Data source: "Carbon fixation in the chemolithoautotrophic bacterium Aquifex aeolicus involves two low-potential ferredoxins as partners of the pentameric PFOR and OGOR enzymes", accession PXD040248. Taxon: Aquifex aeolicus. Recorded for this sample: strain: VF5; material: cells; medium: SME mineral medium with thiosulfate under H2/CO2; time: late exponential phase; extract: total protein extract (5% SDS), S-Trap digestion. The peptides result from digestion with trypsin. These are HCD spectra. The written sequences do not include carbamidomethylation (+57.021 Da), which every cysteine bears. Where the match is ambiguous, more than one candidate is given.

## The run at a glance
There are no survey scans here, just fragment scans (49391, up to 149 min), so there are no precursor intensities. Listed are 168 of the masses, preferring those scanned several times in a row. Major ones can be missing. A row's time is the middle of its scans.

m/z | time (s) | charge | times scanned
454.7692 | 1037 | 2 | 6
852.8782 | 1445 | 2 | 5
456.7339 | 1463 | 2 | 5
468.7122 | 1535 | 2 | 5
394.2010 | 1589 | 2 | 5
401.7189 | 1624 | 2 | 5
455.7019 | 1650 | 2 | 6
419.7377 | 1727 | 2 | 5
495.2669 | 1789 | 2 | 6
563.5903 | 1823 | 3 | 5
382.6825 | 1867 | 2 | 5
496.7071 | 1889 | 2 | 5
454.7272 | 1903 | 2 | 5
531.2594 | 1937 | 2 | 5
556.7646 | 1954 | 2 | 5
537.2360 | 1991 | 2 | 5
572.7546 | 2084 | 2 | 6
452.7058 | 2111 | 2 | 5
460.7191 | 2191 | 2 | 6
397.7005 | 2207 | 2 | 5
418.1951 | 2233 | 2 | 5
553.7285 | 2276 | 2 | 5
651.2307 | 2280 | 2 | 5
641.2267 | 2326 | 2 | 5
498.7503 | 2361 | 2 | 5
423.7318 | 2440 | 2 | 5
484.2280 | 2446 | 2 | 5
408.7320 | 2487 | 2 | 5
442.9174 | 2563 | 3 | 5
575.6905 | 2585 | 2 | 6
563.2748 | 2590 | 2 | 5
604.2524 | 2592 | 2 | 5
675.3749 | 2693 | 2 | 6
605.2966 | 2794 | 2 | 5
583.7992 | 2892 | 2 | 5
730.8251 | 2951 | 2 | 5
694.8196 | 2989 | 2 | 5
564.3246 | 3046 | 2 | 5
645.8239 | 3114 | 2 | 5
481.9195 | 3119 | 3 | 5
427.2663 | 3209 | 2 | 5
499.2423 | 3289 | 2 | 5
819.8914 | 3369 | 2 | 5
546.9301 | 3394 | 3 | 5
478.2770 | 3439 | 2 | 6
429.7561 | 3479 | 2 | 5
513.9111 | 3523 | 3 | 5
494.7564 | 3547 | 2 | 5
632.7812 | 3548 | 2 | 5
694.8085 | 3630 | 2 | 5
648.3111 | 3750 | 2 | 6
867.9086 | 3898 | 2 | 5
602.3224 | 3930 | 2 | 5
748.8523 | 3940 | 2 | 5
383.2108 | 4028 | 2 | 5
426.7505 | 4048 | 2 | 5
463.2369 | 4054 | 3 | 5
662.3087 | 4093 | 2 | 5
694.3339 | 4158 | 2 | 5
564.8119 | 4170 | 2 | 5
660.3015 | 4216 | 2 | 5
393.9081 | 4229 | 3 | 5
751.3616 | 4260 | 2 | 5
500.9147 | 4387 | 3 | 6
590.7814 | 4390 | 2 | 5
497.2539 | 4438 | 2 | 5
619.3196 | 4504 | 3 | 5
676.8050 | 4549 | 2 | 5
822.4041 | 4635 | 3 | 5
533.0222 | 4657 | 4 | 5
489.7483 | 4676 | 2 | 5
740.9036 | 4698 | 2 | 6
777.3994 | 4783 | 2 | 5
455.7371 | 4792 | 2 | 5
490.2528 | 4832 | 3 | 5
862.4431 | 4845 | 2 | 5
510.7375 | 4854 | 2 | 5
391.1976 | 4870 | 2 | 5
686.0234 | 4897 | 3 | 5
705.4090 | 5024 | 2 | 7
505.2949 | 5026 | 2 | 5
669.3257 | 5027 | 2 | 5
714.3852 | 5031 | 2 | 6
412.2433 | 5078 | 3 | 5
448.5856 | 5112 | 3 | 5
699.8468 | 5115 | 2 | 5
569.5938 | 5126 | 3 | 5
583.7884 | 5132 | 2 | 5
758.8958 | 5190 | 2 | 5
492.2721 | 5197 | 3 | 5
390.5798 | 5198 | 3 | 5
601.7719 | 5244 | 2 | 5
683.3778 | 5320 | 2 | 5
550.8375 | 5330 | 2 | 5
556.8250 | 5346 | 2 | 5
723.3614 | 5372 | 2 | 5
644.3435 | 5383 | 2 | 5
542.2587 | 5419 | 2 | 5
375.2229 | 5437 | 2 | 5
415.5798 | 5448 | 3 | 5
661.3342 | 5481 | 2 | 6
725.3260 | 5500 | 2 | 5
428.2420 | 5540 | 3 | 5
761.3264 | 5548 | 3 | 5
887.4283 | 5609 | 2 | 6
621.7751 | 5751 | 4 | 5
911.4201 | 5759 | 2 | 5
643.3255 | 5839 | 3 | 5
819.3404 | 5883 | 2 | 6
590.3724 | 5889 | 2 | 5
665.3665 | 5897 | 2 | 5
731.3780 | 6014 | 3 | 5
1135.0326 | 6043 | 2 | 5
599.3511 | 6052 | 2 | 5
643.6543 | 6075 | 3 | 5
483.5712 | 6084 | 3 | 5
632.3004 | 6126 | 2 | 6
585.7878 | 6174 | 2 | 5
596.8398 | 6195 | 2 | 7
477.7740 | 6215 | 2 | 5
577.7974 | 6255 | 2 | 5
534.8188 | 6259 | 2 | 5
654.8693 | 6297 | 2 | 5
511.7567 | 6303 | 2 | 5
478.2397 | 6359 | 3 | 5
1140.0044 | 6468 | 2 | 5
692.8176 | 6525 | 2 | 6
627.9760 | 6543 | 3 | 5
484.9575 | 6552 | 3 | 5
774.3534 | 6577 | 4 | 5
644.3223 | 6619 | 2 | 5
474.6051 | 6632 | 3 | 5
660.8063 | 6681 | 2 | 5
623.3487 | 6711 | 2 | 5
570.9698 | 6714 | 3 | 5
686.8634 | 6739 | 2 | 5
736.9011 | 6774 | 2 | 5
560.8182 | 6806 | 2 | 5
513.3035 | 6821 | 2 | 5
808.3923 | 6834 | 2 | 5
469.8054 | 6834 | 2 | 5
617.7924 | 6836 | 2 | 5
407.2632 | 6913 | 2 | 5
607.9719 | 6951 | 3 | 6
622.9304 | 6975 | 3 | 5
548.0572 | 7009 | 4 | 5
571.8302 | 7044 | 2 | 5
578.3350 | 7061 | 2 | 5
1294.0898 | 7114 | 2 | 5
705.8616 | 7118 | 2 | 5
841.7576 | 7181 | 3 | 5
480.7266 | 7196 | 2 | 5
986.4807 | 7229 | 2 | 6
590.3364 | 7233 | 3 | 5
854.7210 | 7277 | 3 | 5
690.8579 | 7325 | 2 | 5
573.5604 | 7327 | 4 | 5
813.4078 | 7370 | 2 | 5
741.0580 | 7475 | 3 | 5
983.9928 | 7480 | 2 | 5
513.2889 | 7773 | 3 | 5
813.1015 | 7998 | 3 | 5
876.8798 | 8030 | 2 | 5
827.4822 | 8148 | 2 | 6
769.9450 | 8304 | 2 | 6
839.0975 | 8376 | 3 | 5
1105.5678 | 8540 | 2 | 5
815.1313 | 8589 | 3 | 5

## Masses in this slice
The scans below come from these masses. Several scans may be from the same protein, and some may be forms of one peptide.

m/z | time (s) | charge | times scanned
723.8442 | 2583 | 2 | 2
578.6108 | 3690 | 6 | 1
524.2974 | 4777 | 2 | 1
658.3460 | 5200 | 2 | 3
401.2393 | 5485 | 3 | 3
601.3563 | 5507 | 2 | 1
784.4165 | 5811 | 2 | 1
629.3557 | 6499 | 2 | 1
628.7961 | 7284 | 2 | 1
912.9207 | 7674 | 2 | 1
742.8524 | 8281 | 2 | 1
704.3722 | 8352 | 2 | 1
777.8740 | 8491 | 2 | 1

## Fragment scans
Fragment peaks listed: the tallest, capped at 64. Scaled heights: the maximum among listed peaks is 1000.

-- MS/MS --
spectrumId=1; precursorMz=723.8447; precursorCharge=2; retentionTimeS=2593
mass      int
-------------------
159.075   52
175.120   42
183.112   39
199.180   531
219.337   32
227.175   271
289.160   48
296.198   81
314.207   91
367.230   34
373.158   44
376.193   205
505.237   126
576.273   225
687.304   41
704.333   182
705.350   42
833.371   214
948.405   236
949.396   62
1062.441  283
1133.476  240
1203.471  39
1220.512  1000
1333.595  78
Peak identities:
y1 +R 175.120
y2 +N 289.160
y3 +S 376.193
y4 +E 505.237
y5 +A 576.273
y6 +Q 704.333
y7 +E 833.371
y8 +D 948.405
y9 +N 1062.441
y10 +A 1133.476
y11 +S 1220.512
y12 +L 1333.595
b2 +IL 227.175
b3 +S 314.207
y6-NH3 687.304
y11-NH3 1203.471
b3-H2O 296.198
b4-H2O 367.230
a2 199.180
internal SA 159.075
Possible sequences:
  ILSANDEQAESNR (prob. 99%)
Protein: Hydrogenase expression/formation protein B (hypB, O66901)

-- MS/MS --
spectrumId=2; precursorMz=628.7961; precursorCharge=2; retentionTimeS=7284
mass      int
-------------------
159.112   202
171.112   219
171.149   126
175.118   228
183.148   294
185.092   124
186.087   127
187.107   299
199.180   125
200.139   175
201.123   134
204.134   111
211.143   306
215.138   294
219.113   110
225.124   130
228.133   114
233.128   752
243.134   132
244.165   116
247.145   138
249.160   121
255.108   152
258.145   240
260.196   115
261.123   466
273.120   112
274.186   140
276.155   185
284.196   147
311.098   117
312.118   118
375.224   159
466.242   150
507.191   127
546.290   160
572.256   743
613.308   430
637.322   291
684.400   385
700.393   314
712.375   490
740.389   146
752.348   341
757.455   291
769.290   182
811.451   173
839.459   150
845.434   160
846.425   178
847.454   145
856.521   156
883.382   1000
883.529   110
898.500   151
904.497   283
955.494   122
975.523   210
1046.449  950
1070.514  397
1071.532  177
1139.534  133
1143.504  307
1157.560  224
Peak identities:
y2 +EK 276.155
y3 +V 375.224
y5 +FD 637.322
y6 +D 752.348
y7 +M 883.382
y8 +Y 1046.449
y9 +P 1143.504
y9++ 572.256
b2 +LP 211.143
y2-H2O 258.145
a2 183.148
internal PYMD 507.191
internal PYMDFD 769.290
Possible sequences:
  LPYMDFDVEK (prob. 99%)
Protein: Hydrogenase expression/formation protein B (hypB, O66901)

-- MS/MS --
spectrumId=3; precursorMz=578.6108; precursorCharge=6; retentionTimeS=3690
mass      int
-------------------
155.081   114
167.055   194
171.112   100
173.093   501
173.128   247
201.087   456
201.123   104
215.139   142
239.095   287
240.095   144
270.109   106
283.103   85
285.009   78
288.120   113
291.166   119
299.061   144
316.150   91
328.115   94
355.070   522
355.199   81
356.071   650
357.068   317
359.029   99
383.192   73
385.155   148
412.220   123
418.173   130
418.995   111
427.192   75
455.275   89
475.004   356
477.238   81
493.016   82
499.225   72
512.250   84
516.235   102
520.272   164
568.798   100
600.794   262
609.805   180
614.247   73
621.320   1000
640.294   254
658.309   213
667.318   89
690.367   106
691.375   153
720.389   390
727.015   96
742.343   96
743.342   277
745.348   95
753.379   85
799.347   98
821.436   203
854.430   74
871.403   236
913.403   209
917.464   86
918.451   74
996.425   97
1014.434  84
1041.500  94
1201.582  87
Peak identities: none made
Possible sequences: not identified
A peptide near this m/z would explain some peaks: AESIDPDANTVTTQSGK [z=3] - b2 201.087, b3 288.120, y3 291.166, y5 520.272, y6 621.320, y7 720.389, b8 799.347, y8 821.436, b10 1014.434

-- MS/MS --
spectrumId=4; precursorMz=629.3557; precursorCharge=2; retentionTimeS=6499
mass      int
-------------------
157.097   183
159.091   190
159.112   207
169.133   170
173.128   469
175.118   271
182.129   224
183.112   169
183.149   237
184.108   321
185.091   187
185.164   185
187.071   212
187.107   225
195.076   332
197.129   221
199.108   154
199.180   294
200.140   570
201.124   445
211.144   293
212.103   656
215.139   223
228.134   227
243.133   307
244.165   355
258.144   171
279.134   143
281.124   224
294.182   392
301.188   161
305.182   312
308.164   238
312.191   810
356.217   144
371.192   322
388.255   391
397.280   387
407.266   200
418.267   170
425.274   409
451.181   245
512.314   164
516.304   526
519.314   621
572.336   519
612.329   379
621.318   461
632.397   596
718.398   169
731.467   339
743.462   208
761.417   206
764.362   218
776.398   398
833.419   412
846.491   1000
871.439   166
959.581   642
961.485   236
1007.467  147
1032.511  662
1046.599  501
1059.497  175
Peak identities:
y3 +SAK 305.182
y4 +L 418.267
y5 +T 519.314
y6 +I 632.397
y7 +V 731.467
y8 +D 846.491
y9 +L 959.581
y10 +S 1046.599
y11++ +P 572.336
b2 +NP 212.103
y2-H2O 200.140
y2-NH3 201.124
b2-NH3 195.076
b3-H2O 281.124
a2 184.108
Possible sequences:
  NPSLDVITLSAK (prob. 99%)
Protein: Hydrogenase expression/formation protein B (hypB, O66901)

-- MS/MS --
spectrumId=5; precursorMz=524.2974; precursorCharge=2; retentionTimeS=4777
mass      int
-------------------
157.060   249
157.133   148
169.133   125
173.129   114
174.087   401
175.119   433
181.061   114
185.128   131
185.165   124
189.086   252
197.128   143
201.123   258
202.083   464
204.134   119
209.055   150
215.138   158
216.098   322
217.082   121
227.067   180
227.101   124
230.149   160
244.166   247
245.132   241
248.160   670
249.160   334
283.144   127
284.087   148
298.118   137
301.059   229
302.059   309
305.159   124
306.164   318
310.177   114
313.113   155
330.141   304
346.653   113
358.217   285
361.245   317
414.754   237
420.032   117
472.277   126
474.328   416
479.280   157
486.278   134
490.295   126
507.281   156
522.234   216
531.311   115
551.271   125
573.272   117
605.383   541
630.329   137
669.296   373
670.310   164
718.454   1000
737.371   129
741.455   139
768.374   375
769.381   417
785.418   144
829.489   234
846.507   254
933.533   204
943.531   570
Peak identities:
y2 +TK 248.160
y3 +I 361.245
y4 +L 474.328
y6 +LM 718.454
y7 +Q 846.507
y8 +S 933.533
b2 +NS 202.083
b3 +Q 330.141
y2-H2O 230.149
y7-NH3 829.489
y7-H2O++ 414.754
b3-NH3 313.113
a2 174.087
internal LML 358.217
internal QLML 486.278
Possible sequences:
  NSQLMLITK (prob. 99%)
Protein: Hydrogenase expression/formation protein B (hypB, O66901)

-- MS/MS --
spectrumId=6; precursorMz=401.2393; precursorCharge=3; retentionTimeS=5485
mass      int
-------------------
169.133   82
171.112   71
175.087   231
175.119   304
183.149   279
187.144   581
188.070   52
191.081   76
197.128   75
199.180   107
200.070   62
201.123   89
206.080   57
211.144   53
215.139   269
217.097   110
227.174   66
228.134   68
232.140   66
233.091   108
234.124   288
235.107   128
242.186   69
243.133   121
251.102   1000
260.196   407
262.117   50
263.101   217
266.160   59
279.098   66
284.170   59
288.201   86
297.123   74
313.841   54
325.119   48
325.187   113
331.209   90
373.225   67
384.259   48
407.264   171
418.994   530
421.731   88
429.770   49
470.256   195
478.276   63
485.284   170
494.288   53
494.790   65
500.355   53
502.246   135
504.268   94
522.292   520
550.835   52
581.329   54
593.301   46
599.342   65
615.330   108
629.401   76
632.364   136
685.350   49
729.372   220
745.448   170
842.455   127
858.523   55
Peak identities:
y2 +LK 260.196
y4 +DE 504.268
y5 +K 632.364
y6 +L 745.448
y6++ 373.225
y7 +L 858.523
y7++ 429.770
y8++ +E 494.288
y9++ +I 550.835
b2 +TI 215.139
y2-H2O 242.186
y5-NH3 615.330
y8-H2O++ 485.284
b2-H2O 197.128
a2 187.144
y8++ 13C 494.790
Possible sequences:
  TIELLKDELK (prob. 99%)
Protein: Hydrogenase expression/formation protein B (hypB, O66901)

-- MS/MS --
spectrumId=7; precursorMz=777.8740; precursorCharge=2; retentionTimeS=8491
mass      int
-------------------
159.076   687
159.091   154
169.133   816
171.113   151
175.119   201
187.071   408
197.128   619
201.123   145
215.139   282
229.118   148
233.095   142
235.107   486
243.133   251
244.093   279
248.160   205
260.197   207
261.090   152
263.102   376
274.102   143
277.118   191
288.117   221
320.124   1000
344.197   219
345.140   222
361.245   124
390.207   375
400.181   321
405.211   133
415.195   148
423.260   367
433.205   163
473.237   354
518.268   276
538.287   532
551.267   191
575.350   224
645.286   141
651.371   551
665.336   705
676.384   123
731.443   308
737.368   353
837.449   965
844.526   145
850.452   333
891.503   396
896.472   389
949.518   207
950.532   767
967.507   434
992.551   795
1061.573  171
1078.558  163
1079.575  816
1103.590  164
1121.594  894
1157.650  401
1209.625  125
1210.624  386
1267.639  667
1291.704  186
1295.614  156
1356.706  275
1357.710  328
Peak identities:
y2 +LK 260.197
y3 +Y 423.260
y4 +D 538.287
y5 +L 651.371
y6 +W 837.449
y7 +L 950.532
y8 +E 1079.575
y9 +M 1210.624
y10 +G 1267.639
b2 +TG 159.076
b3 +E 288.117
b4 +G 345.140
y8-H2O 1061.573
internal GEG 244.093
internal WLD 415.195
imm. W 159.091
Possible sequences:
  TGEGMELWLDYLK (prob. 90%)
Protein: Hydrogenase expression/formation protein B (hypB, O66901)

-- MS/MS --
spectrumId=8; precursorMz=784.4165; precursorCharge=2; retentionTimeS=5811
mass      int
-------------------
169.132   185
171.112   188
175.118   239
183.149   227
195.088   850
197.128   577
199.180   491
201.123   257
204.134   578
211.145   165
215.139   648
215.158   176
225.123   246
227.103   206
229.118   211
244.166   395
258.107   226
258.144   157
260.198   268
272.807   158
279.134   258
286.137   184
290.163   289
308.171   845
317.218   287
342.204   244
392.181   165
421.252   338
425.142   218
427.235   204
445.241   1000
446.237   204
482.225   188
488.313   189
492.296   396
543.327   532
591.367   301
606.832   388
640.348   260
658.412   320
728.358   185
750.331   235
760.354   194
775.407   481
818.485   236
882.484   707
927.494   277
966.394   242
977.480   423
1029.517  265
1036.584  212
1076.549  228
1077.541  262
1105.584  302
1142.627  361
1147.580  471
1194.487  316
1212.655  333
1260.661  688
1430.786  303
Peak identities:
y2 +GK 204.134
y5 +PGS 445.241
y8 +MSS 750.331
y10 +NL 977.480
y11 +V 1076.549
y12 +A 1147.580
y13 +L 1260.661
y15 +GI 1430.786
b2 +HG 195.088
b3 +I 308.171
b4 +L 421.252
b5 +A 492.296
b6 +V 591.367
b8 +NL 818.485
y5-H2O 427.235
b3-H2O 290.163
b11-H2O 1105.584
p-H2O++ 775.407
internal GI 171.112
Possible sequences:
  HGILAVNLMSSPGSGK (prob. 99%)
Protein: Hydrogenase expression/formation protein B (hypB, O66901)

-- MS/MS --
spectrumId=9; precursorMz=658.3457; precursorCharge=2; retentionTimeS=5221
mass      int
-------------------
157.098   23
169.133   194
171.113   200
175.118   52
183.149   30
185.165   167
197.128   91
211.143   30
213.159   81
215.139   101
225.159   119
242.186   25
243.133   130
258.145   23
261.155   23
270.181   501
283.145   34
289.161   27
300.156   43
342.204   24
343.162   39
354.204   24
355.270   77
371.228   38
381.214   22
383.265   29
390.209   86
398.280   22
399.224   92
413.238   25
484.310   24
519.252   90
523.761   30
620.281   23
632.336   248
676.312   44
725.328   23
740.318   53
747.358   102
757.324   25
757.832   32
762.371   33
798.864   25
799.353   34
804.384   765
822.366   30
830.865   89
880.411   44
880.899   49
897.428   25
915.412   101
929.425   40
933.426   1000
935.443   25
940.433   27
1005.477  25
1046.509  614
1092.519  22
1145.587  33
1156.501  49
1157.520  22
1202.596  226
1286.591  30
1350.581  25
Peak identities:
y1 +R 175.118
y2 +N 289.161
y3 +T 390.209
y4 +E 519.252
y5 +L 632.336
y6 +D 747.358
y7 +G 804.384
y8 +E 933.426
y9 +I 1046.509
y9++ 523.761
y10 +V 1145.587
y11 +G 1202.596
b2 +IG 171.113
b3 +V 270.181
b4 +I 383.265
y8-H2O 915.412
a3 242.186
a4 355.270
internal GV 157.098
internal VI-CO 185.165
internal VI 213.159
internal IE-CO 215.139
internal IE 243.133
internal IEG 300.156
internal VIE 342.204
internal GVIE 399.224
Possible sequences:
  IGVIEGDLETNR (prob. 99%)
Protein: Hydrogenase expression/formation protein B (hypB, O66901)

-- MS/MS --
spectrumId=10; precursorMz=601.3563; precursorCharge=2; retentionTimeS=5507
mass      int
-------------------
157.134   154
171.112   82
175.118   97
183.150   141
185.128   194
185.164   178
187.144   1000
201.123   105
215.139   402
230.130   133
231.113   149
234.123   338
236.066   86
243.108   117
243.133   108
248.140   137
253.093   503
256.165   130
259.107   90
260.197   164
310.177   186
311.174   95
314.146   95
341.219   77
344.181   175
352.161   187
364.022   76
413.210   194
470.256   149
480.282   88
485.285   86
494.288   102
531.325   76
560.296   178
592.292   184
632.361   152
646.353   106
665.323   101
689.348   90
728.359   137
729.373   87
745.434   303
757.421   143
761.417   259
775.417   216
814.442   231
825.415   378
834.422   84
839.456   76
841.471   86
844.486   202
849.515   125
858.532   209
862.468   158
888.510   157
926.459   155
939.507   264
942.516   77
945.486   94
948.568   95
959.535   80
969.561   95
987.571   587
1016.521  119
Same neutral mass as scan 6, at another charge and at about the same time. The peaks in common include scan 6's b2, y2, y5, y6, y7 and y8++.
Peak identities:
y2 +LK 260.197
y5 +KDE 632.361
y6 +L 745.434
y7 +L 858.532
y8 +E 987.571
y8++ 494.288
b2 +TI 215.139
b3 +E 344.181
b8 942.516
y8-H2O 969.561
y8-H2O++ 485.285
b6-NH3++ 341.219
a2 187.144
Possible sequences:
  TIELLKDELK (prob. 99%)
Protein: Hydrogenase expression/formation protein B (hypB, O66901)

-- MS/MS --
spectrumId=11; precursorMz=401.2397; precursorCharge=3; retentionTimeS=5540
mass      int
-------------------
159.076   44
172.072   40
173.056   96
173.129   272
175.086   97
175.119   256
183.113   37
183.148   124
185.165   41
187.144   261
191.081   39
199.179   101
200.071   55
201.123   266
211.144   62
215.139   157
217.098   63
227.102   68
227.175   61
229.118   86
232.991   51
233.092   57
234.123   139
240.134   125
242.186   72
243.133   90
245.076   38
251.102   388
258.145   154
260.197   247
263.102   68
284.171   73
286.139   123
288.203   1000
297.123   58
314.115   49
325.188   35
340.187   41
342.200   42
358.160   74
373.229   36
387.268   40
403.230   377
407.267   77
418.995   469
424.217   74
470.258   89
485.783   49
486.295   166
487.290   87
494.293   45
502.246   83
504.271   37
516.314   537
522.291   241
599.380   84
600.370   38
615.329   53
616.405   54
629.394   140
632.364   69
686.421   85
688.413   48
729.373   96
Same neutral mass as scan 10, at another charge. Shared peaks include scan 10's b2, y2, y5 and y8++.
Peak identities:
y2 +LK 260.197
y4 +DE 504.271
y5 +K 632.364
y6++ +L 373.229
y8++ +EL 494.293
b2 +TI 215.139
y2-H2O 242.186
y5-NH3 615.329
y8-NH3++ 485.783
a2 187.144
Possible sequences:
  TIELLKDELK (prob. 90%)
Protein: Hydrogenase expression/formation protein B (hypB, O66901)

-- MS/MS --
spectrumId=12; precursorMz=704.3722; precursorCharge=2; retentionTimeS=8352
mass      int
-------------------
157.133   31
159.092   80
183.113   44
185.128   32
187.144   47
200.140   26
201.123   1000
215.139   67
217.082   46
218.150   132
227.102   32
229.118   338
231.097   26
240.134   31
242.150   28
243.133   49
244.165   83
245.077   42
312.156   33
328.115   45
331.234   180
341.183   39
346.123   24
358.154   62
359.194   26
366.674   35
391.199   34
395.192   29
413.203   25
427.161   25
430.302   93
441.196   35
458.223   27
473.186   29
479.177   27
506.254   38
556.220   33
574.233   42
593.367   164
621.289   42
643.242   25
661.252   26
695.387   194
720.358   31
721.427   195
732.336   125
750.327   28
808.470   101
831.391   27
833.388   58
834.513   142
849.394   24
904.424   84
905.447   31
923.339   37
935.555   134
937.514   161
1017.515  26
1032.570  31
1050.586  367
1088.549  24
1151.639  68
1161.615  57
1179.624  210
Peak identities:
y2 +AK 218.150
y3 +L 331.234
y4 +V 430.302
y5 +Y 593.367
y6 +Q 721.427
y7 +L 834.513
y8 +T 935.555
y9 +D 1050.586
y10 +E 1179.624
b2 +DL 229.118
b3 +E 358.154
b4 +D 473.186
b5 +T 574.233
y2-H2O 200.140
y9-H2O 1032.570
y10-H2O 1161.615
b5-H2O 556.220
a2 201.123
internal LA-CO 157.133
internal LA 185.128
internal TL-CO 187.144
internal TL 215.139
internal DT 217.082
internal LQ 242.150
internal LE 243.133
internal ED 245.077
internal EDT-H2O 328.115
internal EDT 346.123
internal QYV 391.199
internal DTLQ 458.223
Possible sequences:
  DLEDTLQYVLAK (prob. 99%)
Protein: Ribonuclease VapC1 (vapC1, O66399)
Likely also present: EEWTDFDVAIATPEMMPK [z=3] - y2 244.165, y7 833.388, y8 904.424, b7 923.339, y9 1017.515, y10 1088.549

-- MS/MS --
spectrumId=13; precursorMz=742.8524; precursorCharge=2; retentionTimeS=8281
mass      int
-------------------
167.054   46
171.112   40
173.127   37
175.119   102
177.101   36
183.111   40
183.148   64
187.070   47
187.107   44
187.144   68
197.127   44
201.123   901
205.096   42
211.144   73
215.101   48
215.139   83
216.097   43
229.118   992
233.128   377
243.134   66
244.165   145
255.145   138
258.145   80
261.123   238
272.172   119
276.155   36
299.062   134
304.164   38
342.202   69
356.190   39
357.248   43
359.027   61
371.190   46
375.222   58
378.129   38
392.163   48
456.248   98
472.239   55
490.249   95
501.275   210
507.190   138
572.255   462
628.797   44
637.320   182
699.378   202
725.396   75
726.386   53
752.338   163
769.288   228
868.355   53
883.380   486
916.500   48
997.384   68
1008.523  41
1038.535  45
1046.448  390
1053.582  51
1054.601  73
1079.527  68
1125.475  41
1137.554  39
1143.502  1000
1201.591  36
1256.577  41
Against scan 2, the neutral mass is about 228.11 Da heavier. The peaks in common include scan 2's y2, y3, y5, y6, y7, y8, y9 and y9++.
Peak identities:
y2 +EK 276.155
y3 +V 375.222
y4 +D 490.249
y5 +F 637.320
y6 +D 752.338
y7 +M 883.380
y8 +Y 1046.448
y9 +P 1143.502
y9++ 572.255
y10 +L 1256.577
y10++ 628.797
b2 +DL 229.118
b3 +L 342.202
y2-H2O 258.145
y4-H2O 472.239
a2 201.123
internal LP-CO 183.148
internal DV-CO 187.107
internal LP 211.144
internal DV 215.101
internal PY-CO 233.128
internal PY 261.123
internal DFD 378.129
internal PYM 392.163
internal PYMD 507.190
internal PYMDFD 769.288
Possible sequences:
  DLLPYMDFDVEK (prob. 99%)
Protein: Hydrogenase expression/formation protein B (hypB, O66901)

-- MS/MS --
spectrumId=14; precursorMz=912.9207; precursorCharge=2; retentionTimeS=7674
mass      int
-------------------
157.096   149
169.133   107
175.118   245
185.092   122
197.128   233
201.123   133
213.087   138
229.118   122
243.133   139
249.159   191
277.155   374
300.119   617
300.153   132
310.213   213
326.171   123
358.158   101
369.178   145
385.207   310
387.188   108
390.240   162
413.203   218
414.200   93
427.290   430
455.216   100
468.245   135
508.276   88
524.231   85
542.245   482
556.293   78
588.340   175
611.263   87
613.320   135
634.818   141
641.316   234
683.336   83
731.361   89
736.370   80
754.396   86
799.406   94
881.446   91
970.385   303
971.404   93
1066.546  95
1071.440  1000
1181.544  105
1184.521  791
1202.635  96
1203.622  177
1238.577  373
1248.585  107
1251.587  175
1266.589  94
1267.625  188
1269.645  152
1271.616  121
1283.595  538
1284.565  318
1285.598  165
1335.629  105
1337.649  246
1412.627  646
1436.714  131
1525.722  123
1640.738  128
Peak identities:
y1 +R 175.118
y4 +FCE 611.263
y7 +TEE 970.385
y8 +T 1071.440
y9 +L 1184.521
y10 +V 1283.595
y11 +E 1412.627
y12 +I 1525.722
y13 +D 1640.738
b2 +SP 185.092
b3 +D 300.119
b4 +I 413.203
b5 +E 542.245
b6 +V 641.316
b7 +L 754.396
b5-H2O 524.231
a2 157.096
a4 385.207
a6 613.320
internal DI-CO 201.123
internal PD 213.087
internal DI 229.118
internal IE 243.133
internal PDI 326.171
internal DIE 358.158
internal PDIE 455.216
Possible sequences:
  SPDIEVLTTEEFCER (prob. 99%)
Protein: Ribonuclease VapC1 (vapC1, O66399)

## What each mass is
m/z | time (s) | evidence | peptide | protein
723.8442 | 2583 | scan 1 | ILSANDEQAESNR | hypB
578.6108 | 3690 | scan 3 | unlabelled | -
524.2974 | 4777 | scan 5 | NSQLMLITK | hypB
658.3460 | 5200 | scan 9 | IGVIEGDLETNR | hypB
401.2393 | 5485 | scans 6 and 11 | TIELLKDELK | hypB
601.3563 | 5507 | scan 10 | TIELLKDELK | hypB
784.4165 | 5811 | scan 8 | HGILAVNLMSSPGSGK | hypB
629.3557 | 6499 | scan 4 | NPSLDVITLSAK | hypB
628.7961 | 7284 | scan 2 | LPYMDFDVEK | hypB
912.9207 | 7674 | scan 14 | SPDIEVLTTEEFCER | vapC1
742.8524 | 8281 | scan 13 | DLLPYMDFDVEK | hypB
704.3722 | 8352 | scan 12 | DLEDTLQYVLAK | vapC1
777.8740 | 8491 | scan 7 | TGEGMELWLDYLK | hypB

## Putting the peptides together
- Scans 1, 2, 4, 5, 6, 7, 8, 9, 10, 11 and 13: 9 peptides of Hydrogenase expression/formation protein B (hypB, O66901). These scans cover residues 41-53, 59-74, 81-102, 188-196, 198-209 and 218-242 of its 259 residues.
- Scans 12 and 14: 2 peptides of Ribonuclease VapC1 (vapC1, O66399). These scans cover residues 99-110 and 126-140 of its 144 residues.